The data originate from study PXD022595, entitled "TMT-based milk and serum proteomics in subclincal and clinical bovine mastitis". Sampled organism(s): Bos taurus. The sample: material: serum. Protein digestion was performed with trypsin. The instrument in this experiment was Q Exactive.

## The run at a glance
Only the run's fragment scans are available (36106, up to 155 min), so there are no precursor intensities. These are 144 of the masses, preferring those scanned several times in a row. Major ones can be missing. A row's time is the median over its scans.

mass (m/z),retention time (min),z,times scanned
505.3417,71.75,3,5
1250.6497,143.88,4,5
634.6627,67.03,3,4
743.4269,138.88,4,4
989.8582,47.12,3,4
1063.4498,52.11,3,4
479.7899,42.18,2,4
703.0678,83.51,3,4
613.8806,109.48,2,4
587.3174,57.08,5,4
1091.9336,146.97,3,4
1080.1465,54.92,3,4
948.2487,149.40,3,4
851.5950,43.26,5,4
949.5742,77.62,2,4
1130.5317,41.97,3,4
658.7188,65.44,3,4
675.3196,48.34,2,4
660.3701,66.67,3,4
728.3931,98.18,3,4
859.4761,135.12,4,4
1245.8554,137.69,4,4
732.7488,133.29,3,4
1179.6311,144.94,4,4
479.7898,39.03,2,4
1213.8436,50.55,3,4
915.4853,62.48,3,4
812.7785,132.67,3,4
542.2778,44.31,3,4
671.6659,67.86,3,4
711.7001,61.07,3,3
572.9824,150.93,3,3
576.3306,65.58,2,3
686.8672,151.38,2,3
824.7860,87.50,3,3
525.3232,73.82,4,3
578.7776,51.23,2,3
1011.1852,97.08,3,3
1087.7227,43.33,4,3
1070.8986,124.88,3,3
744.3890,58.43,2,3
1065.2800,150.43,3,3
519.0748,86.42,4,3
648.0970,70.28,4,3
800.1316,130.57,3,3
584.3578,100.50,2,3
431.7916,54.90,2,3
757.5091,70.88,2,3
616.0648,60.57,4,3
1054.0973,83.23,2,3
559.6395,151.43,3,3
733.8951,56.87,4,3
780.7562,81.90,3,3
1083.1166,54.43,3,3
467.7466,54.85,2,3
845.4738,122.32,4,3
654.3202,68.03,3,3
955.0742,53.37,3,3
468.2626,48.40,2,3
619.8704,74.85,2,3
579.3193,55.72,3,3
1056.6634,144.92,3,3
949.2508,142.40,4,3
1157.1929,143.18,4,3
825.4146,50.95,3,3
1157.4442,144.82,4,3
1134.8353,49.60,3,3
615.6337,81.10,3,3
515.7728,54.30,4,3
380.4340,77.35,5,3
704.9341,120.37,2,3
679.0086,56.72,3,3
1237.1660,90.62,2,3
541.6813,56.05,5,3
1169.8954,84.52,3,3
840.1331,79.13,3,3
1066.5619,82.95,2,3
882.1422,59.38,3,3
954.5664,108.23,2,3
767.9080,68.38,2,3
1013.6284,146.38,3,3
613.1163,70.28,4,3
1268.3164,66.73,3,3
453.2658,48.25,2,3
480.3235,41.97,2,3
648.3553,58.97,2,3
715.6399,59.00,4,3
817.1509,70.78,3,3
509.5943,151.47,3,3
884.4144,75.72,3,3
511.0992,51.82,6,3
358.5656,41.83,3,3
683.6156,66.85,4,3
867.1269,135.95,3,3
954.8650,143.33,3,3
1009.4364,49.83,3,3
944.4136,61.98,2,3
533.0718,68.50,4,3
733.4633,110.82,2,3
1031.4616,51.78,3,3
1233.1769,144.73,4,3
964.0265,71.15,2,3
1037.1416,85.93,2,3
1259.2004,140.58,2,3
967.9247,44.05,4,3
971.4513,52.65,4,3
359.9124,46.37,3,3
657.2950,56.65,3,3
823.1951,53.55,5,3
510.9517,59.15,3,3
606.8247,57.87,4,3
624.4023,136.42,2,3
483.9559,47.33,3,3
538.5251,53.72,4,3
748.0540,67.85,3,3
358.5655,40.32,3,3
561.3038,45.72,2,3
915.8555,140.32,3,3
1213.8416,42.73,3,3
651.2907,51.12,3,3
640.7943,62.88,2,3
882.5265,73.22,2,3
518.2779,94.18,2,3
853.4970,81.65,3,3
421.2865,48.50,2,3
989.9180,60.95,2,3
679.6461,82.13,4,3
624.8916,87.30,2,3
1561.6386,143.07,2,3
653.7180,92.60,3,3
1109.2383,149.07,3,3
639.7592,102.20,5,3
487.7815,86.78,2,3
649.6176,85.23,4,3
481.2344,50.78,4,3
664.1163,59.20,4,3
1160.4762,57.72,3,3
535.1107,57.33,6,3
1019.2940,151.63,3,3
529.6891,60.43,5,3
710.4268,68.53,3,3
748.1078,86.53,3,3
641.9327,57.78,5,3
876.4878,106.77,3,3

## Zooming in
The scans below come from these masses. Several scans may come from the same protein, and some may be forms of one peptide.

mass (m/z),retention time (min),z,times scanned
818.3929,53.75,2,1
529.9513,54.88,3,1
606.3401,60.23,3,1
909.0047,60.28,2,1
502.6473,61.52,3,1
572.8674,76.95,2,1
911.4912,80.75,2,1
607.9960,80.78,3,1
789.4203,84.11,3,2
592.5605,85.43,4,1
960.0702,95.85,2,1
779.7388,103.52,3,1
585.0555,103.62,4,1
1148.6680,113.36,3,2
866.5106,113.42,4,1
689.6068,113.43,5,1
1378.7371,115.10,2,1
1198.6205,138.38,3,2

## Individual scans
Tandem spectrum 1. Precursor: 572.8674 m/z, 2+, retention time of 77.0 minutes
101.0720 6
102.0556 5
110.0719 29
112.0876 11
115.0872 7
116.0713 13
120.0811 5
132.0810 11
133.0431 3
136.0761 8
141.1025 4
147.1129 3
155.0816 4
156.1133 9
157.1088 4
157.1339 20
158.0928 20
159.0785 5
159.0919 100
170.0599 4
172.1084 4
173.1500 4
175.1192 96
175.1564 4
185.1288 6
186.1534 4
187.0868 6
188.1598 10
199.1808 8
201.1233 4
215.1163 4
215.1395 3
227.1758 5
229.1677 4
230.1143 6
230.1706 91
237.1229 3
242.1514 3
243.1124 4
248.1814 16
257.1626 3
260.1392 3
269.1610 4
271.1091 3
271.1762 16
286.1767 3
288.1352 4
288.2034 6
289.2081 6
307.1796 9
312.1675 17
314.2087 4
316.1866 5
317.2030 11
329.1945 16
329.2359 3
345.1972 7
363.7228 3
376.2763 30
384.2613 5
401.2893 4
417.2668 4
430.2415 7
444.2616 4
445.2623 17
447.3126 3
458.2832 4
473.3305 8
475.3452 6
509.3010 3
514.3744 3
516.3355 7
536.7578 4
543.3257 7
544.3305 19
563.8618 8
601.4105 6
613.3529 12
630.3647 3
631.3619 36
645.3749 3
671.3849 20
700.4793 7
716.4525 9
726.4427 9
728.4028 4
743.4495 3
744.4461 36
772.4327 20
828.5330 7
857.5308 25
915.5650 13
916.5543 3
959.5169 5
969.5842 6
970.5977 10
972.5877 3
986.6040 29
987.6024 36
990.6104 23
Putative peptide: ITRYPLLIR
Reliability: 85%
Lower-ranked matches: [TMT6plex]-LRNMLIR (confidence 5%)
Labelled peaks under the best match: 112.0876 [imm(R-NH3)] | 136.0761 [imm(Y)] | 157.1088 [y1-H2O] | 158.0928 [y1-NH3] | 175.1192 [y1] | 215.1395 [b2] | 271.1762 [y2-NH3] | 288.2034 [y2] | 307.1796 [b5-H2O^2] | 316.1866 [b5^2] | 363.7228 [b6-H2O^2] | 384.2613 [y3-NH3] | 401.2893 [y3] | 514.3744 [y4] | 563.8618 [precursor-H2O^2] | 613.3529 [b5-H2O] | 631.3619 [b5] | 716.4525 [a6] | 726.4427 [b6-H2O] | 744.4461 [b6] | 857.5308 [b7] | 970.5977 [b8]

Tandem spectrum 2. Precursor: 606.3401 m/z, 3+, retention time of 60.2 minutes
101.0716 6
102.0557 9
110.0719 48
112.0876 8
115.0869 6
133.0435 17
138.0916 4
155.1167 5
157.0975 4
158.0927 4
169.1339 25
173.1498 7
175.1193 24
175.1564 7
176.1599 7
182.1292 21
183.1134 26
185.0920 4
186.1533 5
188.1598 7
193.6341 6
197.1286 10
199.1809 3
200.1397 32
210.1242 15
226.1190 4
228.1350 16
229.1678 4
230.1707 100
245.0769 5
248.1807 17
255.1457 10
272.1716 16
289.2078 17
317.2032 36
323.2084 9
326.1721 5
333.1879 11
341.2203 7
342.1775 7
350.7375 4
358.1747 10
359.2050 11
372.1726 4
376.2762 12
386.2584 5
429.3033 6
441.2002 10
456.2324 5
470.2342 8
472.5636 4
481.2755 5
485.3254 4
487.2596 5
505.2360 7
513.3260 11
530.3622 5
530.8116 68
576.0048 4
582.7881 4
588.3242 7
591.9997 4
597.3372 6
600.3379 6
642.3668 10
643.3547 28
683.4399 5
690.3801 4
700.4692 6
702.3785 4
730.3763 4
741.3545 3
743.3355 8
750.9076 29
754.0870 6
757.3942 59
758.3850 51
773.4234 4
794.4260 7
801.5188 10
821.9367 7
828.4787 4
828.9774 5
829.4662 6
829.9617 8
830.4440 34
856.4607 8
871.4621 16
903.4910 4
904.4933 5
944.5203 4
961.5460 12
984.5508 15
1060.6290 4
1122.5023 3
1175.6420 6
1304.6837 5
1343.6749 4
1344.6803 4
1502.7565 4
Putative peptide: [TMT6plex]-SPVEDVC[Carbamidomethyl]TAK[TMT6plex]PR
Reliability: 99%
Lower-ranked matches: none
Labelled peaks: 102.0557 [imm(E)] | 112.0876 [imm(R-NH3)] | 133.0435 [imm(C(cam))] | 158.0927 [y1-NH3] | 175.1193 [y1] | 230.1707 [tag ion] | 255.1457 [y2-NH3] | 272.1716 [y2] | 289.2078 [a1] | 317.2032 [b1] | 326.1721 [PVE internal] | 350.7375 [y4^2] | 386.2584 [a2] | 441.2002 [PVED internal] | 481.2755 [y6^2] | 485.3254 [a3] | 513.3260 [b3] | 530.8116 [y7^2] | 588.3242 [y8^2] | 600.3379 [precursor-H2O^3] | 642.3668 [b4] | 683.4399 [y4-NH3] | 690.3801 [C[Carbamidomethyl]TAK[TMT6plex] internal] | 700.4692 [y4] | 702.3785 [y10^2] | 750.9076 [y11^2] | 757.3942 [b5] | 773.4234 [b10^2] | 801.5188 [y5] | 856.4607 [b6] | 944.5203 [y6-NH3] | 961.5460 [y6] | 1175.6420 [y8] | 1304.6837 [y9]

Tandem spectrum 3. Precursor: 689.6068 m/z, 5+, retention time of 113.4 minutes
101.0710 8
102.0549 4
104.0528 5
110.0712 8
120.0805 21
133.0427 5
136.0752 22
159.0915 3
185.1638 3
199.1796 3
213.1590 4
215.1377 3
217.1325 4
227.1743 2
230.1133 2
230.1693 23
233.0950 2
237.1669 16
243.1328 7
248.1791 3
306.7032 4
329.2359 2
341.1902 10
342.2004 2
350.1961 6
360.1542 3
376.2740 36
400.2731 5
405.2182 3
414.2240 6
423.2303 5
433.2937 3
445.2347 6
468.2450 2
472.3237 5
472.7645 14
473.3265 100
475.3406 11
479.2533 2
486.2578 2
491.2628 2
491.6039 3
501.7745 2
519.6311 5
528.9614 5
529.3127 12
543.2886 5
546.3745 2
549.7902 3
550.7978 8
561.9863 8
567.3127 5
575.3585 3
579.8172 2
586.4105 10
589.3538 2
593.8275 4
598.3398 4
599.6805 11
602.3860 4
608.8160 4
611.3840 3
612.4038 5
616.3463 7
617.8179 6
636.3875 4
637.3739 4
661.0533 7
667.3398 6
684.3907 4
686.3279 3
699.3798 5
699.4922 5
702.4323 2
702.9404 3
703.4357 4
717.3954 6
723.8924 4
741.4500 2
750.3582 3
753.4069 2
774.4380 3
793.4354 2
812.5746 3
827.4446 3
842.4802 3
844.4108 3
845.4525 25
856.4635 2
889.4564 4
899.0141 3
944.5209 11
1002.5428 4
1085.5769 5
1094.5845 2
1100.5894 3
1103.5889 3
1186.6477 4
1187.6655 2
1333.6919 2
Putative peptide: [TMT6plex]-VAESTQVLELPFK[TMT6plex]GDDITMVLILPK[TMT6plex]
Reliability: 99%
Lower-ranked matches: none
Labelled peaks: 101.0710 [imm(Q)] | 102.0549 [imm(E)] | 104.0528 [imm(M)] | 120.0805 [imm(F)] | 185.1638 [VL-CO internal] | 199.1796 [LI-CO internal] | 213.1590 [VL internal] | 215.1377 [IT internal] | 227.1743 [LI internal] | 230.1133 [TQ internal] | 230.1693 [tag ion] | 233.0950 [TM internal] | 237.1669 [y2^2] | 243.1328 [LE internal] | 329.2359 [b1] | 342.2004 [VLE internal] | 376.2740 [y1] | 400.2731 [b2] | 473.3265 [y2] | 529.3127 [b3] | 586.4105 [y3] | 598.3398 [b4-H2O] | 602.3860 [PFK[TMT6plex] internal] | 616.3463 [b4] | 699.3798 [b5-H2O] | 699.4922 [y4] | 717.3954 [b5] | 812.5746 [y5] | 827.4446 [b6-H2O] | 845.4525 [b6] | 889.4564 [PFK[TMT6plex]GDD internal] | 944.5209 [b7] | 1094.5845 [b16^2] | 1186.6477 [b9]

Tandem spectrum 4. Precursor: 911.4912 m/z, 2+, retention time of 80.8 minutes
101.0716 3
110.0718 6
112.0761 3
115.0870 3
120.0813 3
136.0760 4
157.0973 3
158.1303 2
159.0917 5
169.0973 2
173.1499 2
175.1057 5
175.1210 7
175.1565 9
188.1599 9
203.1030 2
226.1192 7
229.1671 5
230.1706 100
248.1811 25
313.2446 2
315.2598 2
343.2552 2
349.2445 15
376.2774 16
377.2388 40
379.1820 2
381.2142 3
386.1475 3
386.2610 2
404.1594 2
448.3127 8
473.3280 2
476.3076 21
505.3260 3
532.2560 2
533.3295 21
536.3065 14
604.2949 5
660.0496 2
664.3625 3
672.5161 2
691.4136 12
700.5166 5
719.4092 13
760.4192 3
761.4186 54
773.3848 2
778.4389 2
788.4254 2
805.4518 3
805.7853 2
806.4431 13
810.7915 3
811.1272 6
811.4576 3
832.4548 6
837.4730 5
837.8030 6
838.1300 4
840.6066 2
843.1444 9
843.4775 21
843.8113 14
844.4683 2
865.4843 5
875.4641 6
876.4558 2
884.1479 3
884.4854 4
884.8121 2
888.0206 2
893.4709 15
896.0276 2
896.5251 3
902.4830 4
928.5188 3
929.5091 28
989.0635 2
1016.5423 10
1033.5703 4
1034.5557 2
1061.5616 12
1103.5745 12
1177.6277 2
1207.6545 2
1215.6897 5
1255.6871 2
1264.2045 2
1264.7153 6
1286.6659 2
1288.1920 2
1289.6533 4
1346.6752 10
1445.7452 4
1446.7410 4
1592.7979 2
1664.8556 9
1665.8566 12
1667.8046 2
Putative peptide: [TMT6plex]-FVGWSSPAPQC[Carbamidomethyl]K[TMT6plex]
Reliability: 75%
Lower-ranked matches: none
Labelled peaks: 101.0716 [imm(Q)] | 120.0813 [imm(F)] | 157.0973 [VG internal] | 159.0917 [imm(W)] | 169.0973 [PA internal] | 226.1192 [PQ internal] | 230.1706 [tag ion] | 349.2445 [a1] | 376.2774 [y1] | 377.2388 [b1] | 386.1475 [PQC[Carbamidomethyl] internal] | 448.3127 [a2] | 476.3076 [b2] | 533.3295 [b3] | 536.3065 [y2] | 664.3625 [y3] | 691.4136 [a4] | 719.4092 [b4] | 761.4186 [y4] | 788.4254 [b5-H2O] | 806.4431 [b5] | 832.4548 [y5] | 865.4843 [a6] | 875.4641 [b6-H2O] | 893.4709 [b6] | 902.4830 [precursor-H2O^2] | 929.5091 [y6] | 1016.5423 [y7] | 1033.5703 [a8] | 1061.5616 [b8] | 1103.5745 [y8] | 1286.6659 [b10] | 1289.6533 [y9] | 1346.6752 [y10] | 1445.7452 [y11] | 1446.7410 [y11 isotope]

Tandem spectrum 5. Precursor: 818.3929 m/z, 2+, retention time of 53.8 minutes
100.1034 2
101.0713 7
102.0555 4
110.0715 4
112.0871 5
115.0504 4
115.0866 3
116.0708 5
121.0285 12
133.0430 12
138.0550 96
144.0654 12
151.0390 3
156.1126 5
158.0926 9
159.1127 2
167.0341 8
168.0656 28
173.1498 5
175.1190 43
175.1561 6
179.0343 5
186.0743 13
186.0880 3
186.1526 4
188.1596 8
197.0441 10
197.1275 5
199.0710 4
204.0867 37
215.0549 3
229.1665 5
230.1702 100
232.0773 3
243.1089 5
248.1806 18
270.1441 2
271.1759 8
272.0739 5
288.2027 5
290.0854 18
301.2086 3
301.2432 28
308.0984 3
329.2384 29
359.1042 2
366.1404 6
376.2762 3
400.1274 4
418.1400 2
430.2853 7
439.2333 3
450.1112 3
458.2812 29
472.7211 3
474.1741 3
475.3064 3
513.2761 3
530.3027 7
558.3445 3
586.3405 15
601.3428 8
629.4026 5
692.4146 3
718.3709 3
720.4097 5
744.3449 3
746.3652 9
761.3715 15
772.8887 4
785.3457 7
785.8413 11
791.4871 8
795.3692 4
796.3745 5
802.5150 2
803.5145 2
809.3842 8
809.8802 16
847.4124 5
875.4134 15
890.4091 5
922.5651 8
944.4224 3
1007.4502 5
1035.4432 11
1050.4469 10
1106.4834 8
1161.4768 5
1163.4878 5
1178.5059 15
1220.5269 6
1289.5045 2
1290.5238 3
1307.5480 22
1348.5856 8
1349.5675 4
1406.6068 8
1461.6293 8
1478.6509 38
Putative peptide: [TMT6plex]-VEQC[Carbamidomethyl]EC[Carbamidomethyl]AGGQIR
Reliability: 99%
Lower-ranked matches: none
Labelled peaks: 101.0713 [imm(Q)] | 102.0555 [imm(E)] | 112.0871 [imm(R-NH3)] | 133.0430 [imm(C(cam))] | 158.0926 [y1-NH3] | 175.1190 [y1] | 186.0880 [AGG internal] | 230.1702 [tag ion] | 243.1089 [GGQ internal] | 271.1759 [y2-NH3] | 288.2027 [y2] | 301.2432 [a1] | 329.2384 [b1] | 400.1274 [EQC[Carbamidomethyl]-H2O internal] | 418.1400 [EQC[Carbamidomethyl] internal] | 430.2853 [a2] | 450.1112 [C[Carbamidomethyl]EC[Carbamidomethyl] internal] | 458.2812 [b2] | 513.2761 [y5-NH3] | 530.3027 [y5] | 558.3445 [a3] | 586.3405 [b3] | 601.3428 [y6] | 718.3709 [a4] | 744.3449 [y7-NH3] | 746.3652 [b4] | 761.3715 [y7] | 809.3842 [precursor-H2O^2] | 809.8802 [precursor-NH3^2] | 875.4134 [b5] | 890.4091 [y8] | 1007.4502 [a6] | 1035.4432 [b6] | 1050.4469 [y9] | 1106.4834 [b7] | 1161.4768 [y10-NH3] | 1178.5059 [y10] | 1220.5269 [b9] | 1290.5238 [y11-NH3] | 1307.5480 [y11] | 1348.5856 [b10]

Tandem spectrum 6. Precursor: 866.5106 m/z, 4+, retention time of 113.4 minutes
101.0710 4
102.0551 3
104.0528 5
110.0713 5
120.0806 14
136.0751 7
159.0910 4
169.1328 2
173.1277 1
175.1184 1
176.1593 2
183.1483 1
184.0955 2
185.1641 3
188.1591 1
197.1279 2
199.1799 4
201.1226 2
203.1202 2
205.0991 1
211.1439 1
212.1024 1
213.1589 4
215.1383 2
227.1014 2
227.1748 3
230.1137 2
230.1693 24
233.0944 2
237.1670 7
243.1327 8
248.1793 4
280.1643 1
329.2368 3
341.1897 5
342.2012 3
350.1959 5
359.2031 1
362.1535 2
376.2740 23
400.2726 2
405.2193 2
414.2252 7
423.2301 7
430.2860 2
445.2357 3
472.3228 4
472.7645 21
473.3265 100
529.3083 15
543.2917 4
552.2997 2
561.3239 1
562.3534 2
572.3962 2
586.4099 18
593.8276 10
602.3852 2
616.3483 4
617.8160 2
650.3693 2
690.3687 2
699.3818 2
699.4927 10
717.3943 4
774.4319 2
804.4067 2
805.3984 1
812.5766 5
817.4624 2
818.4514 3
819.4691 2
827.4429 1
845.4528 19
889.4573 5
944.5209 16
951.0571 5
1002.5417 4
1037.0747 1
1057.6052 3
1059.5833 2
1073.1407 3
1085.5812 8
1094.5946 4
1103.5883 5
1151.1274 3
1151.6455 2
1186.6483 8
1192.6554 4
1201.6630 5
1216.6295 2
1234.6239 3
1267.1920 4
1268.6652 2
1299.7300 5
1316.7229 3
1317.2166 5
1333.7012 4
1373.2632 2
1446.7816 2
Putative peptide: [TMT6plex]-VAESTQVLELPFK[TMT6plex]GDDITM[Oxidation]VLILPK[TMT6plex] selected as M+3
Reliability: 99%
Lower-ranked matches: none
Labelled peaks: 101.0710 [imm(Q)] | 102.0551 [imm(E)] | 104.0528 [imm(M)] | 120.0806 [imm(F)] | 183.1483 [LP-CO internal] | 185.1641 [VL-CO internal] | 197.1279 [IT-H2O internal] | 199.1799 [LI-CO internal] | 211.1439 [LP internal] | 212.1024 [TQ-H2O internal] | 213.1589 [VL internal] | 215.1383 [IT internal] | 227.1748 [LI internal] | 230.1137 [TQ internal] | 230.1693 [tag ion] | 237.1670 [y2^2] | 243.1327 [LE internal] | 329.2368 [b1] | 342.2012 [VLE internal] | 376.2740 [y1] | 400.2726 [b2] | 473.3265 [y2] | 562.3534 [FK[TMT6plex]G internal] | 586.4099 [y3] | 602.3852 [PFK[TMT6plex] internal] | 616.3483 [b4] | 699.3818 [b5-H2O] | 699.4927 [y4] | 717.3943 [b5] | 774.4319 [PFK[TMT6plex]GD internal] | 812.5766 [y5] | 817.4624 [a6] | 827.4429 [b6-H2O] | 845.4528 [b6] | 889.4573 [PFK[TMT6plex]GDD internal] | 944.5209 [b7] | 951.0571 [b13^2] | 1037.0747 [b15^2] | 1057.6052 [b8] | 1085.5812 [b16-H2O^2] | 1094.5946 [b16^2] | 1151.1274 [b17^2] | 1186.6483 [b9] | 1192.6554 [b18-H2O^2] | 1201.6630 [b18^2] | 1299.7300 [b10]

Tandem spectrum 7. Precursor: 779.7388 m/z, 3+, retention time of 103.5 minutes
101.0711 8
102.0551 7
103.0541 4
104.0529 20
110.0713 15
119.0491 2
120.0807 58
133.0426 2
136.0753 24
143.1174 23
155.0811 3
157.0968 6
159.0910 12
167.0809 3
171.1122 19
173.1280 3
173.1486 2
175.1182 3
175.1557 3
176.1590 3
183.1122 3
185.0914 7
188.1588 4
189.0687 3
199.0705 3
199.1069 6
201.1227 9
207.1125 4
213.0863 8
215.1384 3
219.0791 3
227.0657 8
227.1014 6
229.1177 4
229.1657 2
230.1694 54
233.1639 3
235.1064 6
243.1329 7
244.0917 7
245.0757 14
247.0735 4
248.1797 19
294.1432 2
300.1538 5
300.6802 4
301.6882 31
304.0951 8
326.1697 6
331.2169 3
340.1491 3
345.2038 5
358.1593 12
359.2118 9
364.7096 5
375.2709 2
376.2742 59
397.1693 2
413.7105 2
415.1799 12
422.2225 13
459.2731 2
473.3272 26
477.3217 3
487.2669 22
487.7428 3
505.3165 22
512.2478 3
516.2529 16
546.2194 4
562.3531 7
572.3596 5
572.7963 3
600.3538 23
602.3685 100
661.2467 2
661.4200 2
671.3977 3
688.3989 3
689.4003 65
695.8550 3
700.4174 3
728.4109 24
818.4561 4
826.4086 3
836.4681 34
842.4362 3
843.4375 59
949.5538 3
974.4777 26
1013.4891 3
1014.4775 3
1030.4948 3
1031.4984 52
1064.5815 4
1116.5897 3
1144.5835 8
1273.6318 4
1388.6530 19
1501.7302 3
Putative peptide: [TMT6plex]-EQLQDMGLEDLFSPEK[TMT6plex]
Reliability: 99%
Lower-ranked matches: none
Labelled peaks: 101.0711 [imm(Q)] | 102.0551 [imm(E)] | 104.0529 [imm(M)] | 120.0807 [imm(F)] | 143.1174 [GL-CO internal] | 157.0968 [SP-CO internal] | 167.0809 [SP-H2O internal] | 171.1122 [GL internal] | 185.0914 [SP internal] | 189.0687 [MG internal] | 199.1069 [PE-CO internal] | 201.1227 [DL-CO internal] | 207.1125 [FS-CO internal] | 215.1384 [LE-CO internal] | 219.0791 [DM-CO internal] | 227.0657 [ED-H2O internal] | 227.1014 [PE internal] | 229.1177 [DL internal] | 230.1694 [tag ion] | 235.1064 [FS internal] | 243.1329 [LE internal] | 244.0917 [QD internal] | 245.0757 [ED internal] | 247.0735 [DM internal] | 300.1538 [GLE internal] | 301.6882 [y3^2] | 304.0951 [DMG internal] | 331.2169 [a1] | 340.1491 [LED-H2O internal] | 345.2038 [y4^2] | 358.1593 [LED internal] | 359.2118 [b1] | 376.2742 [y1] | 415.1799 [GLED internal] | 459.2731 [a2] | 487.2669 [b2] | 505.3165 [y2] | 572.3596 [a3] | 600.3538 [b3] | 602.3685 [y3] | 689.4003 [y4] | 700.4174 [a4] | 728.4109 [b4] | 818.4561 [y5-H2O] | 826.4086 [b5-NH3] | 836.4681 [y5] | 843.4375 [b5] | 949.5538 [y6] | 974.4777 [b6] | 1013.4891 [b7-H2O] | 1014.4775 [b7-NH3] | 1031.4984 [b7] | 1064.5815 [y7] | 1116.5897 [a8] | 1144.5835 [b8] | 1273.6318 [b9] | 1388.6530 [b10] | 1501.7302 [b11]

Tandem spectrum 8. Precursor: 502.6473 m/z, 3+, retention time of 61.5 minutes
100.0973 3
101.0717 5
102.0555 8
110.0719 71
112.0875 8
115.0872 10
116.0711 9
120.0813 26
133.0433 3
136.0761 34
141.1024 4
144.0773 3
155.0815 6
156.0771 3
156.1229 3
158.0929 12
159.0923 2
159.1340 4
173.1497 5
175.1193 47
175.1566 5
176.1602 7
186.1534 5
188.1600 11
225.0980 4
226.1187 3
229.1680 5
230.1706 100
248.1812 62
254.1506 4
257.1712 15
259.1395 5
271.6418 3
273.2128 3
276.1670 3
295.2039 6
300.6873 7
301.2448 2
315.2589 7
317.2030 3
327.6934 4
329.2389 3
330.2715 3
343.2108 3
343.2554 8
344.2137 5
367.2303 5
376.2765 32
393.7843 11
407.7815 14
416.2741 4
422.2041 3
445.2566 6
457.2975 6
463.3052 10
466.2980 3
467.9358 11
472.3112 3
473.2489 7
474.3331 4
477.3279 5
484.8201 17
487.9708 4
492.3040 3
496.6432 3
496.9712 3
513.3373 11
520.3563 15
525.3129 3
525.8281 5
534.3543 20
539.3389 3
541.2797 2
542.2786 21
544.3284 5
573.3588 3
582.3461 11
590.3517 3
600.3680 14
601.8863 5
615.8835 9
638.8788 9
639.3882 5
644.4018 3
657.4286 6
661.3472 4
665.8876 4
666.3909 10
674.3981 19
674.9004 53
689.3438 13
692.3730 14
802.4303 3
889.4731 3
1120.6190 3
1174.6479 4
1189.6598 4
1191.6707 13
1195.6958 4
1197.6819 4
Putative peptide: [TMT6plex]-LNK[TMT6plex]PGVYTR
Reliability: 99%
Lower-ranked matches: none
Labelled peaks: 112.0875 [imm(R-NH3)] | 136.0761 [imm(Y)] | 158.0929 [y1-NH3] | 175.1193 [y1] | 230.1706 [tag ion] | 254.1506 [PGV internal] | 259.1395 [y2-NH3] | 276.1670 [y2] | 315.2589 [a1] | 343.2554 [b1] | 407.7815 [b3^2] | 422.2041 [y3-NH3] | 457.2975 [b2] | 484.8201 [b5^2] | 496.6432 [precursor-H2O^3] | 496.9712 [precursor-NH3^3] | 525.3129 [y7^2] | 534.3543 [b6^2] | 582.3461 [y8^2] | 615.8835 [b7^2] | 692.3730 [y6]

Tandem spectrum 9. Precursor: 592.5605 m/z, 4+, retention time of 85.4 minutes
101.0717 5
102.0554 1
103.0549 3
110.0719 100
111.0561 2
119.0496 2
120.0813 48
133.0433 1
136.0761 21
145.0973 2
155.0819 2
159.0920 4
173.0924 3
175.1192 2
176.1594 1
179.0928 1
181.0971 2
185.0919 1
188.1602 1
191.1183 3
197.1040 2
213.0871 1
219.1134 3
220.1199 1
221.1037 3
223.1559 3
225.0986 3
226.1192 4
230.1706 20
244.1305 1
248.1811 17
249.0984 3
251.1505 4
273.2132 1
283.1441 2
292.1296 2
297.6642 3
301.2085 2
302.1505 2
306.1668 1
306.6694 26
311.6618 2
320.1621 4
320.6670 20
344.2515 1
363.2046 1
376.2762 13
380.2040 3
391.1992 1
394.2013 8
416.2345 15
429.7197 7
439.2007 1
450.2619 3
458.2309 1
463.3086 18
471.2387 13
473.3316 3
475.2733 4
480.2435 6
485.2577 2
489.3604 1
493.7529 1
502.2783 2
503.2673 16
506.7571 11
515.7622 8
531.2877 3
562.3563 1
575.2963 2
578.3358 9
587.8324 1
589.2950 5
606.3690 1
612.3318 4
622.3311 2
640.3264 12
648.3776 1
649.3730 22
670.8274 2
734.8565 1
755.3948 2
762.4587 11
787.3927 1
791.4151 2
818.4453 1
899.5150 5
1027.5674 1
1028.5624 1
Putative peptide: [TMT6plex]-AN[Deamidated]SHFATAFYQHLADSK[TMT6plex]
Reliability: 99%
Lower-ranked matches: none
Labelled peaks: 101.0717 [imm(Q)] | 110.0719 [imm(H)] | 120.0813 [imm(F)] | 136.0761 [imm(Y)] | 145.0973 [AT-CO internal] | 155.0819 [AT-H2O internal] | 173.0924 [AT internal] | 191.1183 [FA-CO internal] | 197.1040 [SH-CO internal] | 219.1134 [FA internal] | 223.1559 [HL-CO internal] | 225.0986 [SH internal] | 226.1192 [ATA-H2O internal] | 230.1706 [tag ion] | 244.1305 [ATA internal] | 251.1505 [HL internal] | 273.2132 [a1] | 292.1296 [YQ internal] | 301.2085 [b1] | 302.1505 [FAT-H2O internal] | 311.6618 [b4-H2O^2] | 320.1621 [FAT internal] | 320.6670 [b4^2] | 376.2762 [y1] | 391.1992 [FATA internal] | 394.2013 [b5^2] | 416.2345 [b2] | 429.7197 [b6^2] | 439.2007 [FYQ internal] | 450.2619 [y6^2] | 463.3086 [y2] | 471.2387 [b7-H2O^2] | 475.2733 [a3] | 480.2435 [b7^2] | 485.2577 [b3-H2O] | 503.2673 [b3] | 506.7571 [b8-H2O^2] | 515.7622 [b8^2] | 578.3358 [y3] | 589.2950 [b9^2] | 612.3318 [a4] | 640.3264 [b4] | 649.3730 [y4] | 670.8274 [b10^2] | 734.8565 [b11^2] | 755.3948 [y11^2] | 762.4587 [y5] | 787.3927 [b5] | 899.5150 [y6] | 1027.5674 [y7] | 1028.5624 [y7 isotope]

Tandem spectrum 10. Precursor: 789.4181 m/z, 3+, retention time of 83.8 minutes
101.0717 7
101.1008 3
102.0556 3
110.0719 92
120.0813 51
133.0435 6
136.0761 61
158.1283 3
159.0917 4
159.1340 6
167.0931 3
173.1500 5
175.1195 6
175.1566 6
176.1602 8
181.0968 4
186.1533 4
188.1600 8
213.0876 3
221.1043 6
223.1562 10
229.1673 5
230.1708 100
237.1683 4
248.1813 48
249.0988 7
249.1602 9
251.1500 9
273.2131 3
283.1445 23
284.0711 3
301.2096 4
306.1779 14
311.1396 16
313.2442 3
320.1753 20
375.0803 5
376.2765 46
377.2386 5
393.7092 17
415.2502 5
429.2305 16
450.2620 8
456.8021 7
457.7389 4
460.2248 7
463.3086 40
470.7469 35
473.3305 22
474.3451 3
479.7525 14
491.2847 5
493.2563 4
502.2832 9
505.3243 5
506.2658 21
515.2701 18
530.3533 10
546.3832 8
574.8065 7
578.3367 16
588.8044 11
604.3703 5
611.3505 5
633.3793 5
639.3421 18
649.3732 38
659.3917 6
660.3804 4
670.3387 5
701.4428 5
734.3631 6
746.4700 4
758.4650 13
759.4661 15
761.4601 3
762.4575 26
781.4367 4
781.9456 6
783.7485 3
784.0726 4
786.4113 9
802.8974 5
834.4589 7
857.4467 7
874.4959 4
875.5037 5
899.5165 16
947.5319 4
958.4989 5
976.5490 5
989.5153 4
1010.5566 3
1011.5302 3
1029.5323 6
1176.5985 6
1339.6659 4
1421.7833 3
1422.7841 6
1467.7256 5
Against scan 9, the neutral mass is about 0.98 Da lighter. Recurring here: that scan's b1, y1, y2, y3, y4, y5, y6 and y6^2. Moved by the same mass, divided by the ion's charge: scan 9's b2 to 415.2502, b3 to 502.2832, b4 to 639.3421, b4^2 to 320.1753, b5 to 786.4113.
Putative peptide: [TMT6plex]-ANSHFATAFYQHLADSK[TMT6plex]
Reliability: 99%
Lower-ranked matches: none
Labelled peaks: 101.0717 [imm(Q)] | 110.0719 [imm(H)] | 120.0813 [imm(F)] | 136.0761 [imm(Y)] | 223.1562 [HL-CO internal] | 230.1708 [tag ion] | 251.1500 [HL internal] | 273.2131 [a1] | 283.1445 [FY-CO internal] | 301.2096 [b1] | 311.1396 [FY internal] | 320.1753 [b4^2] | 376.2765 [y1] | 393.7092 [b5^2] | 415.2502 [b2] | 429.2305 [b6^2] | 450.2620 [y6^2] | 463.3086 [y2] | 470.7469 [b7-H2O^2] | 479.7525 [b7^2] | 502.2832 [b3] | 506.2658 [b8-H2O^2] | 515.2701 [b8^2] | 578.3367 [y3] | 588.8044 [b9^2] | 611.3505 [a4] | 639.3421 [b4] | 649.3732 [y4] | 670.3387 [b10^2] | 734.3631 [b11^2] | 762.4575 [y5] | 786.4113 [b5] | 802.8974 [b12^2] | 857.4467 [b6] | 899.5165 [y6] | 958.4989 [b7] | 1010.5566 [y7-NH3] | 1011.5302 [b8-H2O] | 1029.5323 [b8] | 1176.5985 [b9] | 1339.6659 [b10] | 1467.7256 [b11]

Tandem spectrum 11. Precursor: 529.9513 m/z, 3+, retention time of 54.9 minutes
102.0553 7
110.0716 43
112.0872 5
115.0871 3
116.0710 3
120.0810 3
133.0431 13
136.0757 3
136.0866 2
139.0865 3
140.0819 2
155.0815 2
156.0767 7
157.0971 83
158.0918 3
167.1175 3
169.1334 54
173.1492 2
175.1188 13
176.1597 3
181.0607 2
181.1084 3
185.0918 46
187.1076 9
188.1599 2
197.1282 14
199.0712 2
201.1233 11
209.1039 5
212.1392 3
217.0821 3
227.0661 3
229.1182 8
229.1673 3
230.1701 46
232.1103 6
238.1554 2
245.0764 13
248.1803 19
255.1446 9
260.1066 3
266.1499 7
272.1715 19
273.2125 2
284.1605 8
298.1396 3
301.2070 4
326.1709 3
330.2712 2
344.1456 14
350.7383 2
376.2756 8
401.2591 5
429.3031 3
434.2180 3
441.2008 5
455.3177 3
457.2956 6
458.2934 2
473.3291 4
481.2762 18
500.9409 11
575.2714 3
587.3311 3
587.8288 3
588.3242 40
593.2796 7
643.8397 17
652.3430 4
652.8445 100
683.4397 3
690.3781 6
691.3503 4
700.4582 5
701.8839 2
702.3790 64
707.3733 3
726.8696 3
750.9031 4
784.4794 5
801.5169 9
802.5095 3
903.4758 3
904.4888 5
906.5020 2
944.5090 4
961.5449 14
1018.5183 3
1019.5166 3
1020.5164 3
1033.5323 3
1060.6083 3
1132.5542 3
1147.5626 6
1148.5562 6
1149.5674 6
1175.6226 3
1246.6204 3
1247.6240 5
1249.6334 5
Against scan 2, this peptide measures about 229.17 Da lighter. The peaks in common include that scan's y2, y4^2, y5, y6, y6^2, y8^2, y10^2 and y11^2. Shifted by that mass: that scan's b3 to 284.1605.
Putative peptide: SPVEDVC[Carbamidomethyl]TAK[TMT6plex]PR
Reliability: 99%
Lower-ranked matches: none
Labelled peaks: 102.0553 [imm(E)] | 112.0872 [imm(R-NH3)] | 133.0431 [imm(C(cam))] | 157.0971 [a2] | 158.0918 [y1-NH3] | 169.1334 [PV-CO internal] | 175.1188 [y1] | 185.0918 [b2] | 197.1282 [PV internal] | 201.1233 [VE-CO internal] | 217.0821 [ED-CO internal] | 227.0661 [ED-H2O internal] | 229.1182 [VE internal] | 230.1701 [tag ion] | 232.1103 [VC[Carbamidomethyl]-CO internal] | 245.0764 [ED internal] | 255.1446 [y2-NH3] | 260.1066 [VC[Carbamidomethyl] internal] | 266.1499 [b3-H2O] | 272.1715 [y2] | 284.1605 [b3] | 326.1709 [PVE internal] | 344.1456 [VED internal] | 350.7383 [y4^2] | 401.2591 [y5^2] | 429.3031 [AK[TMT6plex] internal] | 441.2008 [PVED internal] | 455.3177 [K[TMT6plex]P internal] | 481.2762 [y6^2] | 500.9409 [y11^3] | 588.3242 [y8^2] | 643.8397 [y9-H2O^2] | 652.8445 [y9^2] | 683.4397 [y4-NH3] | 690.3781 [C[Carbamidomethyl]TAK[TMT6plex] internal] | 702.3790 [y10^2] | 750.9031 [y11^2] | 801.5169 [y5] | 944.5090 [y6-NH3] | 961.5449 [y6] | 1060.6083 [y7]

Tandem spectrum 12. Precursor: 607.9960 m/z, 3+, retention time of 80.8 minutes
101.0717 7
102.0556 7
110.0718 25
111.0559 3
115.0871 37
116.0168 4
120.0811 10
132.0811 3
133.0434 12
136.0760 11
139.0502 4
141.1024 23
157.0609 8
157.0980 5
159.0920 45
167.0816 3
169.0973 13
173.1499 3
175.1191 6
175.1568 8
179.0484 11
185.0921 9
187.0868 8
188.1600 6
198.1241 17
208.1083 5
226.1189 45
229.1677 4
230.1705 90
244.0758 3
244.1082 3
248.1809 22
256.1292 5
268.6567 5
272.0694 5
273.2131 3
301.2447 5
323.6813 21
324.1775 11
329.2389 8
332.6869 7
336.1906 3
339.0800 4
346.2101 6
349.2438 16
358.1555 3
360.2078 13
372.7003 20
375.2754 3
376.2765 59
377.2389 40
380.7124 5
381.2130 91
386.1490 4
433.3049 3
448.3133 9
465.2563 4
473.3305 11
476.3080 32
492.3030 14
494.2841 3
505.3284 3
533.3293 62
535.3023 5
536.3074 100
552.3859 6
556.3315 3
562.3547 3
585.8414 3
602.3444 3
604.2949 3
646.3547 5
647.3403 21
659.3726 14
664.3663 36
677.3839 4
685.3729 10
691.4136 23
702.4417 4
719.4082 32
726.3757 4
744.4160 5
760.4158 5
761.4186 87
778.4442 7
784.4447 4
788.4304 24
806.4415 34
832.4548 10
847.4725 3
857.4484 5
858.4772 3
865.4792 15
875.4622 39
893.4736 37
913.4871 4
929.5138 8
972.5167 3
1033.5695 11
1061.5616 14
Putative peptide: [TMT6plex]-FVGWSSPAPQC[Carbamidomethyl]K[TMT6plex]
Reliability: 75%
Lower-ranked matches: none
Labelled peaks: 101.0717 [imm(Q)] | 120.0811 [imm(F)] | 133.0434 [imm(C(cam))] | 141.1024 [PA-CO internal] | 157.0980 [VG internal] | 159.0920 [imm(W)] | 167.0816 [SP-H2O internal] | 169.0973 [PA internal] | 185.0921 [SP internal] | 198.1241 [PQ-CO internal] | 226.1189 [PQ internal] | 230.1705 [tag ion] | 244.1082 [GW internal] | 256.1292 [SPA internal] | 268.6567 [y2^2] | 332.6869 [y3^2] | 349.2438 [a1] | 372.7003 [y4-NH3^2] | 376.2765 [y1] | 377.2389 [b1] | 381.2130 [y4^2] | 386.1490 [PQC[Carbamidomethyl] internal] | 448.3133 [a2] | 465.2563 [y6^2] | 476.3080 [b2] | 533.3293 [b3] | 536.3074 [y2] | 646.3547 [y3-H2O] | 647.3403 [y3-NH3] | 664.3663 [y3] | 691.4136 [a4] | 719.4082 [b4] | 761.4186 [y4] | 778.4442 [a5] | 788.4304 [b5-H2O] | 806.4415 [b5] | 832.4548 [y5] | 865.4792 [a6] | 875.4622 [b6-H2O] | 893.4736 [b6] | 929.5138 [y6] | 972.5167 [b7-H2O] | 1033.5695 [a8] | 1061.5616 [b8]

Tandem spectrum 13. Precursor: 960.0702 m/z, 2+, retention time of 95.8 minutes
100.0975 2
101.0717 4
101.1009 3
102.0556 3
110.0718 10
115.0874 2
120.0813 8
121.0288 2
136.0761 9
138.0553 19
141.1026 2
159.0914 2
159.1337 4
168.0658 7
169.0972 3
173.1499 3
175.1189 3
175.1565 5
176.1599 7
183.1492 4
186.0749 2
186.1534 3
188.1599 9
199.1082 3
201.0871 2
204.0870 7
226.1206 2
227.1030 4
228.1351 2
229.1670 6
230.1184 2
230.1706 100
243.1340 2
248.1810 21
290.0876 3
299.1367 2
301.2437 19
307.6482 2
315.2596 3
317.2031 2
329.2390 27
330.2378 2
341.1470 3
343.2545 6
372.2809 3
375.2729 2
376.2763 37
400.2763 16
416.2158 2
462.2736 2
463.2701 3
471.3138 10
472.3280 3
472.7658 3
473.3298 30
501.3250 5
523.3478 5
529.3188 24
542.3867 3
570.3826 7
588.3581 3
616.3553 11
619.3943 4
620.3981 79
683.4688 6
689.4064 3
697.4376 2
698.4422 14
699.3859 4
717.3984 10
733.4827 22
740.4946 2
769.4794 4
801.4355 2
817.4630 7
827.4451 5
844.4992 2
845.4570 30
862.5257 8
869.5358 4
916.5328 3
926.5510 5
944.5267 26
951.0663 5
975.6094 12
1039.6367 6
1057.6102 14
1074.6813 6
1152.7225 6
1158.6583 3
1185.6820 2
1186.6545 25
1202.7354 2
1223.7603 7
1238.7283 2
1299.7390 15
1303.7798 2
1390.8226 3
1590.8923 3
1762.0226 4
Relative to scan 3, the neutral mass is about 1524.87 Da lighter. The peaks in common include scan 3's b2, b3, b4, b5, b6, b7, b9 and y1.
Putative peptide: [TMT6plex]-VAESTQVLELPFK[TMT6plex]
Reliability: 99%
Lower-ranked matches: none
Labelled peaks: 101.0717 [imm(Q)] | 102.0556 [imm(E)] | 120.0813 [imm(F)] | 201.0871 [AE internal] | 228.1351 [QV internal] | 230.1706 [tag ion] | 243.1340 [LE internal] | 301.2437 [a1] | 329.2390 [b1] | 372.2809 [a2] | 376.2763 [y1] | 400.2763 [b2] | 416.2158 [STQV internal] | 501.3250 [a3] | 523.3478 [y2] | 529.3188 [b3] | 588.3581 [a4] | 616.3553 [b4] | 620.3981 [y3] | 689.4064 [a5] | 699.3859 [b5-H2O] | 717.3984 [b5] | 733.4827 [y4] | 817.4630 [a6] | 827.4451 [b6-H2O] | 845.4570 [b6] | 862.5257 [y5] | 916.5328 [a7] | 944.5267 [b7] | 951.0663 [precursor-H2O^2] | 975.6094 [y6] | 1057.6102 [b8] | 1074.6813 [y7] | 1158.6583 [a9] | 1186.6545 [b9] | 1202.7354 [y8] | 1299.7390 [b10] | 1303.7798 [y9] | 1390.8226 [y10] | 1590.8923 [y12]

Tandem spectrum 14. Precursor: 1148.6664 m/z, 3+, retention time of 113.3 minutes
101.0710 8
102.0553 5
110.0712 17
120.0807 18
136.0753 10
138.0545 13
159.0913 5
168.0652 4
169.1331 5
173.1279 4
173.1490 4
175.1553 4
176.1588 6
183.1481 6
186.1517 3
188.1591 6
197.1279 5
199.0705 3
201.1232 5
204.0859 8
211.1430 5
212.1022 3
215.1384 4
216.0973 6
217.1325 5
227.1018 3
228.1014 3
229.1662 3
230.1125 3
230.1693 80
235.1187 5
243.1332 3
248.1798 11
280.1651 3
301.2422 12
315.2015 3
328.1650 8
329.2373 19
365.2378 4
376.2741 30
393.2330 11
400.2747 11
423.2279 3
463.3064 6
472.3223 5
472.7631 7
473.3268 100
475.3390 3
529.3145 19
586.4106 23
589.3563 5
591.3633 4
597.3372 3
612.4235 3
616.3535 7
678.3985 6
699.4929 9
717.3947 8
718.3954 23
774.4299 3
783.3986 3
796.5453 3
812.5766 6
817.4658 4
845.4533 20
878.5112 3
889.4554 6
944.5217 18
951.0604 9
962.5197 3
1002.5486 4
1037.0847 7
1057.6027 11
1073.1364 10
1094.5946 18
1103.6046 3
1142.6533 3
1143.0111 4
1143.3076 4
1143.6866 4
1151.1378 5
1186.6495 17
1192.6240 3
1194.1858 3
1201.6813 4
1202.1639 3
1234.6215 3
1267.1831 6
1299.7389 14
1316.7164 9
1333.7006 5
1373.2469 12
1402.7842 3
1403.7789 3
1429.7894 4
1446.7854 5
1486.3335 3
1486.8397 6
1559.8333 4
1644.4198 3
Same neutral mass as scan 3, in a different charge state and at about the same time. The peaks in common include that scan's b7, b9, b16^2, y1, y2, y3, y4 and y5.
Putative peptide: [TMT6plex]-VAESTQVLELPFK[TMT6plex]GDDITMVLILPK[TMT6plex]
Reliability: 90%
Lower-ranked matches: none
Labelled peaks: 101.0710 [imm(Q)] | 102.0553 [imm(E)] | 120.0807 [imm(F)] | 183.1481 [LP-CO internal] | 197.1279 [IT-H2O internal] | 211.1430 [LP internal] | 212.1022 [TQ-H2O internal] | 215.1384 [IT internal] | 230.1125 [TQ internal] | 230.1693 [tag ion] | 243.1332 [LE internal] | 301.2422 [a1] | 329.2373 [b1] | 376.2741 [y1] | 400.2747 [b2] | 473.3268 [y2] | 529.3145 [b3] | 586.4106 [y3] | 616.3535 [b4] | 699.4929 [y4] | 717.3947 [b5] | 774.4299 [PFK[TMT6plex]GD internal] | 812.5766 [y5] | 845.4533 [b6] | 889.4554 [PFK[TMT6plex]GDD internal] | 944.5217 [b7] | 951.0604 [b13^2] | 1037.0847 [b15^2] | 1057.6027 [b8] | 1073.1364 [y15^2] | 1094.5946 [b16^2] | 1142.6533 [precursor-H2O^3] | 1151.1378 [b17^2] | 1186.6495 [b9] | 1267.1831 [b19^2] | 1299.7389 [b10] | 1316.7164 [b20^2] | 1373.2469 [b21^2] | 1429.7894 [b22^2] | 1486.3335 [b23^2] | 1486.8397 [b23^2 isotope]

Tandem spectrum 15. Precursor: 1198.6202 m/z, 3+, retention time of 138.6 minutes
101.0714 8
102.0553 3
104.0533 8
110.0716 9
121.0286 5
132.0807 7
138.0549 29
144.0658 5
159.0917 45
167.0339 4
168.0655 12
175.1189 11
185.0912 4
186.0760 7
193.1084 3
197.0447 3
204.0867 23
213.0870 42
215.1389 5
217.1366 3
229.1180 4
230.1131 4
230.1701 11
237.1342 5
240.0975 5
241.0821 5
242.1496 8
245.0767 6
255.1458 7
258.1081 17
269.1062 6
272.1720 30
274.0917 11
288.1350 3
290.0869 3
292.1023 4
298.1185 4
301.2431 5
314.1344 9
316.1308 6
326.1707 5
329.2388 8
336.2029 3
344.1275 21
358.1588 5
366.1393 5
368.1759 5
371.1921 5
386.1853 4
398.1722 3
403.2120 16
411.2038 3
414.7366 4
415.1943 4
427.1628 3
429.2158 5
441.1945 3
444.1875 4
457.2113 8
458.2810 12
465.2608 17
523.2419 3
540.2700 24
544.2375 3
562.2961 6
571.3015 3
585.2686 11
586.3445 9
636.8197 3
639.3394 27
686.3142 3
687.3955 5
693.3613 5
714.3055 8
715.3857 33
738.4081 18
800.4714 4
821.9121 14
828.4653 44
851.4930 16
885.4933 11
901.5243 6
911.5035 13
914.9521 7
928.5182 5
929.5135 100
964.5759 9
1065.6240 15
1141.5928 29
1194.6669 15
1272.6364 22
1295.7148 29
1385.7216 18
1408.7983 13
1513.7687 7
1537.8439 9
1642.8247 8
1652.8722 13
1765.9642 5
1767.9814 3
Putative peptide: [TMT6plex]-VEQELTPDMLQEWLDELTETLLVVHMPR
Reliability: 99%
Lower-ranked matches: none
Labelled peaks: 101.0714 [imm(Q)] | 102.0553 [imm(E)] | 104.0533 [imm(M)] | 110.0716 [imm(H)] | 159.0917 [imm(W)] | 175.1189 [y1] | 185.0912 [PD-CO internal] | 213.0870 [PD internal] | 215.1389 [LT internal] | 229.1180 [LD internal] | 230.1131 [EQ-CO internal] | 230.1701 [tag ion] | 237.1342 [VH internal] | 240.0975 [EQ-H2O internal] | 242.1496 [LQ internal] | 245.0767 [DE internal] | 255.1458 [y2-NH3] | 258.1081 [EQ internal] | 269.1062 [HM internal] | 272.1720 [y2] | 288.1350 [EW-CO internal] | 298.1185 [EW-H2O internal] | 301.2431 [a1] | 314.1344 [TPD internal] | 316.1308 [EW internal] | 329.2388 [b1] | 336.2029 [VVH internal] | 344.1275 [PDM internal] | 358.1588 [LDE internal] | 368.1759 [VHM internal] | 371.1921 [QEL internal] | 386.1853 [y3-NH3] | 403.2120 [y3] | 411.2038 [EWL-H2O internal] | 415.1943 [WLD internal] | 429.2158 [EWL internal] | 444.1875 [QEW internal] | 457.2113 [PDML internal] | 458.2810 [b2] | 523.2419 [y4-NH3] | 540.2700 [y4] | 544.2375 [EWLD internal] | 585.2686 [PDMLQ internal] | 586.3445 [b3] | 639.3394 [y5] | 715.3857 [b4] | 738.4081 [y6] | 800.4714 [a5] | 828.4653 [b5] | 851.4930 [y7] | 901.5243 [a6] | 911.5035 [b6-H2O] | 929.5135 [b6] | 964.5759 [y8] | 1065.6240 [y9] | 1141.5928 [b8] | 1194.6669 [y10] | 1272.6364 [b9] | 1295.7148 [y11] | 1385.7216 [b10] | 1408.7983 [y12] | 1513.7687 [b11] | 1537.8439 [y13] | 1642.8247 [b12] | 1652.8722 [y14] | 1765.9642 [y15]

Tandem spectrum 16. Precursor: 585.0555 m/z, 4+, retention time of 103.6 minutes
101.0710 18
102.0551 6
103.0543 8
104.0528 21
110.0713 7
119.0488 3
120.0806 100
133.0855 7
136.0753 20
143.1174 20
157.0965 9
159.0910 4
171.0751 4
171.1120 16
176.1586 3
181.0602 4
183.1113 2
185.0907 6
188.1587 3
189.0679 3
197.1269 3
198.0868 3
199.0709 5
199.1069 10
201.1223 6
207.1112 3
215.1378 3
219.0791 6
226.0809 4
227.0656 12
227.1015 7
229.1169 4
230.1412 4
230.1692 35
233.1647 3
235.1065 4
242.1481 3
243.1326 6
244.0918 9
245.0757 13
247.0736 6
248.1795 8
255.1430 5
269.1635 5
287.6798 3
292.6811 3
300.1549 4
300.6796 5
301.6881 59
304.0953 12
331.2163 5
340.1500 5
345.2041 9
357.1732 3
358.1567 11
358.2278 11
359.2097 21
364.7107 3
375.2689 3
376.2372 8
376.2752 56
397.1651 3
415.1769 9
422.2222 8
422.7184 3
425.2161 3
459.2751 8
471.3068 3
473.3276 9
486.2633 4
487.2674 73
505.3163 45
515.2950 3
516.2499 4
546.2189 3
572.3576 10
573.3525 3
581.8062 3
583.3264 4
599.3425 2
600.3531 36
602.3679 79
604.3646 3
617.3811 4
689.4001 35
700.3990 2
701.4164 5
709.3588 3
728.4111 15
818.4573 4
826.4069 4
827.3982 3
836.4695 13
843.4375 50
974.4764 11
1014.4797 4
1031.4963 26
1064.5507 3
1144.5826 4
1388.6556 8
Same neutral mass as scan 7, at another charge and at about the same time. The peaks in common include scan 7's b10, y1, y2, y3, y3^2, y4, y4^2 and y5.
Putative peptide: [TMT6plex]-EQLQDMGLEDLFSPEK[TMT6plex]
Reliability: 99%
Lower-ranked matches: none
Labelled peaks: 101.0710 [imm(Q)] | 102.0551 [imm(E)] | 104.0528 [imm(M)] | 120.0806 [imm(F)] | 143.1174 [GL-CO internal] | 157.0965 [SP-CO internal] | 171.1120 [GL internal] | 185.0907 [SP internal] | 189.0679 [MG internal] | 199.1069 [PE-CO internal] | 201.1223 [DL-CO internal] | 207.1112 [FS-CO internal] | 215.1378 [LE-CO internal] | 219.0791 [DM-CO internal] | 227.0656 [ED-H2O internal] | 227.1015 [PE internal] | 229.1169 [DL internal] | 230.1692 [tag ion] | 235.1065 [FS internal] | 242.1481 [QL internal] | 243.1326 [LE internal] | 244.0918 [QD internal] | 245.0757 [ED internal] | 247.0736 [DM internal] | 292.6811 [y3-H2O^2] | 300.1549 [GLE internal] | 301.6881 [y3^2] | 304.0953 [DMG internal] | 331.2163 [a1] | 340.1500 [LED-H2O internal] | 345.2041 [y4^2] | 357.1732 [LQD internal] | 358.1567 [LED internal] | 359.2097 [b1] | 376.2752 [y1] | 459.2751 [a2] | 487.2674 [b2] | 505.3163 [y2] | 572.3576 [a3] | 583.3264 [b3-NH3] | 600.3531 [b3] | 602.3679 [y3] | 689.4001 [y4] | 728.4111 [b4] | 818.4573 [y5-H2O] | 826.4069 [b5-NH3] | 836.4695 [y5] | 843.4375 [b5] | 974.4764 [b6] | 1014.4797 [b7-NH3] | 1031.4963 [b7] | 1144.5826 [b8] | 1388.6556 [b10]

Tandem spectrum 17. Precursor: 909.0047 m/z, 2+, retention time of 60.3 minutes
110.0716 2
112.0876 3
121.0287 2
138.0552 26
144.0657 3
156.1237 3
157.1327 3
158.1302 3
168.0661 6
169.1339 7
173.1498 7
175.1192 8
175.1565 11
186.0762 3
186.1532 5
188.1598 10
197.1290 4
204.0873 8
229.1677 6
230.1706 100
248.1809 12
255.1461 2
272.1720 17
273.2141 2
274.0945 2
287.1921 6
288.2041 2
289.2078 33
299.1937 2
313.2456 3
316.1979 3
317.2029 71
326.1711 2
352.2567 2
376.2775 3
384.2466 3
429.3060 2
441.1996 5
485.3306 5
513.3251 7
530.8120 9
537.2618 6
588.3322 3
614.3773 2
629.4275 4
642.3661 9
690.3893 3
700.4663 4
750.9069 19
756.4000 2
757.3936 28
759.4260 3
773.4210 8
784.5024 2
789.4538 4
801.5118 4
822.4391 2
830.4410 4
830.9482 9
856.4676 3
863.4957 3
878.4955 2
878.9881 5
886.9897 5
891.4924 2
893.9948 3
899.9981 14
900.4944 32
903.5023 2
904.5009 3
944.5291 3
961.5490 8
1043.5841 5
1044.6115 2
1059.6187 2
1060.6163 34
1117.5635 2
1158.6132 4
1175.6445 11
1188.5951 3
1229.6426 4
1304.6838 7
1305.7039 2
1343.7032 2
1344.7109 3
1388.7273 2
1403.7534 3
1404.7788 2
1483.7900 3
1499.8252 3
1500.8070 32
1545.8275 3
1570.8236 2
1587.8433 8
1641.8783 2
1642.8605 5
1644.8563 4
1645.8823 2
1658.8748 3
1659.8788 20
Same neutral mass as scan 2, in a different charge state and at about the same time. Recurring here: scan 2's y2, y4, y5, y6, y7^2, y8, y9 and y11^2.
Putative peptide: [TMT6plex]-SPVEDVC[Carbamidomethyl]TAK[TMT6plex]PR
Reliability: 99%
Lower-ranked matches: none
Labelled peaks: 112.0876 [imm(R-NH3)] | 169.1339 [PV-CO internal] | 175.1192 [y1] | 197.1290 [PV internal] | 230.1706 [tag ion] | 255.1461 [y2-NH3] | 272.1720 [y2] | 289.2078 [a1] | 317.2029 [b1] | 326.1711 [PVE internal] | 429.3060 [AK[TMT6plex] internal] | 441.1996 [PVED internal] | 485.3306 [a3] | 513.3251 [b3] | 530.8120 [y7^2] | 629.4275 [y3] | 642.3661 [b4] | 700.4663 [y4] | 750.9069 [y11^2] | 757.3936 [b5] | 773.4210 [b10^2] | 801.5118 [y5] | 856.4676 [b6] | 899.9981 [precursor-H2O^2] | 900.4944 [precursor-NH3^2] | 944.5291 [y6-NH3] | 961.5490 [y6] | 1043.5841 [y7-NH3] | 1060.6163 [y7] | 1158.6132 [y8-NH3] | 1175.6445 [y8] | 1304.6838 [y9] | 1403.7534 [y10] | 1483.7900 [y11-NH3] | 1500.8070 [y11] | 1545.8275 [b10]

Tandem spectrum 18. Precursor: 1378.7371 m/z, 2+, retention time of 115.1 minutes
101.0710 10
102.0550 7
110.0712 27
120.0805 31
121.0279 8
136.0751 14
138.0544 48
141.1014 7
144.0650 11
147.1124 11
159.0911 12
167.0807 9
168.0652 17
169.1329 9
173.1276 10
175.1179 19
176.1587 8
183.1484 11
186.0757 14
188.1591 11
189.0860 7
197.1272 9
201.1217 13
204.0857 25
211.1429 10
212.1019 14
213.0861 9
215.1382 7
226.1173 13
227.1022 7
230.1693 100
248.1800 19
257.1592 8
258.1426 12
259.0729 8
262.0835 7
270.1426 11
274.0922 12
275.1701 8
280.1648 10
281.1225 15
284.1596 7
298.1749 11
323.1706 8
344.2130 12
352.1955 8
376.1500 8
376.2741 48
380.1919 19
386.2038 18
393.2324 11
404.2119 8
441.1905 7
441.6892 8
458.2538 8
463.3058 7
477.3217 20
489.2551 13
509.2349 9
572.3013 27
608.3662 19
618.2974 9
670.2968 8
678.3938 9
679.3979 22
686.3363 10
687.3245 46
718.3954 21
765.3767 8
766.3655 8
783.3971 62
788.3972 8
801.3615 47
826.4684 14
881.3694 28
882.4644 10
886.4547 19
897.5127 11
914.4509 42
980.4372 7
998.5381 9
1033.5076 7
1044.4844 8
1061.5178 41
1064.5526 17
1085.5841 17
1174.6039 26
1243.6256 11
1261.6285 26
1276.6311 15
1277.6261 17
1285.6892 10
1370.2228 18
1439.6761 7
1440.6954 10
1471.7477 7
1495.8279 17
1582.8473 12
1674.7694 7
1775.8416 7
Putative peptide: [TMT6plex]-NNNDNIFLSPLSISTAFAMTK[TMT6plex]
Reliability: 99%
Lower-ranked matches: none
Labelled peaks: 120.0805 [imm(F)] | 230.1693 [tag ion] | 280.1648 [LSP-H2O internal] | 298.1749 [LSP internal] | 344.2130 [b1] | 376.2741 [y1] | 458.2538 [b2] | 477.3217 [y2] | 572.3013 [b3] | 608.3662 [y3] | 670.2968 [b4-NH3] | 679.3979 [y4] | 687.3245 [b4] | 801.3615 [b5] | 826.4684 [y5] | 886.4547 [a6] | 897.5127 [y6] | 914.4509 [b6] | 998.5381 [y7] | 1044.4844 [b7-NH3] | 1061.5178 [b7] | 1085.5841 [y8] | 1174.6039 [b8] | 1243.6256 [b9-H2O] | 1261.6285 [b9] | 1285.6892 [y10] | 1370.2228 [precursor-NH3^2] | 1471.7477 [b11] | 1495.8279 [y12] | 1582.8473 [y13]

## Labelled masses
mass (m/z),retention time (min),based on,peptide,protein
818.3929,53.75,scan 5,[TMT6plex]-VEQC[Carbamidomethyl]EC[Carbamidomethyl]AGGQIR,HGFAC
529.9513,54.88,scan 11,SPVEDVC[Carbamidomethyl]TAK[TMT6plex]PR,SERPINC1
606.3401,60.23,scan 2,[TMT6plex]-SPVEDVC[Carbamidomethyl]TAK[TMT6plex]PR,SERPINC1
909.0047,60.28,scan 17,[TMT6plex]-SPVEDVC[Carbamidomethyl]TAK[TMT6plex]PR,SERPINC1
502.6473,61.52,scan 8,[TMT6plex]-LNK[TMT6plex]PGVYTR,HGFAC
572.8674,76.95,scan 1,ITRYPLLIR,ITSN2
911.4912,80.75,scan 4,[TMT6plex]-FVGWSSPAPQC[Carbamidomethyl]K[TMT6plex] (uncertain),-
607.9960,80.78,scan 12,[TMT6plex]-FVGWSSPAPQC[Carbamidomethyl]K[TMT6plex] (uncertain),-
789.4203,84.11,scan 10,[TMT6plex]-ANSHFATAFYQHLADSK[TMT6plex],SERPINC1
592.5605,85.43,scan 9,[TMT6plex]-AN[Deamidated]SHFATAFYQHLADSK[TMT6plex],SERPINC1
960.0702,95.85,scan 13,[TMT6plex]-VAESTQVLELPFK[TMT6plex],SERPINC1
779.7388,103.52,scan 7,[TMT6plex]-EQLQDMGLEDLFSPEK[TMT6plex],SERPINC1
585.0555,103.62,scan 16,[TMT6plex]-EQLQDMGLEDLFSPEK[TMT6plex],SERPINC1
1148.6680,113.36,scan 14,[TMT6plex]-VAESTQVLELPFK[TMT6plex]GDDITMVLILPK[TMT6plex],SERPINC1
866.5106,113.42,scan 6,[TMT6plex]-VAESTQVLELPFK[TMT6plex]GDDITM[Oxidation]VLILPK[TMT6plex] selected as M+3,SERPINC1
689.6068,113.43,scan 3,[TMT6plex]-VAESTQVLELPFK[TMT6plex]GDDITMVLILPK[TMT6plex],SERPINC1
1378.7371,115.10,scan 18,[TMT6plex]-NNNDNIFLSPLSISTAFAMTK[TMT6plex],SERPINC1
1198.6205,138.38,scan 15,[TMT6plex]-VEQELTPDMLQEWLDELTETLLVVHMPR,SERPINC1

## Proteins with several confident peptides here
- Scans 2, 3, 6, 7, 9, 10, 11, 13, 14, 15, 16, 17 and 18: 7 peptides of Antithrombin-III (SERPINC1, P41361). These scans cover residues 35-46, 87-124, 296-320, 328-355 and 366-381 of its 465 residues.
- Scans 5 and 8: 2 peptides of Serine protease HGFAC (HGFAC, E1BCW0). These scans cover residues 288-299 and 704-712 of its 734 residues.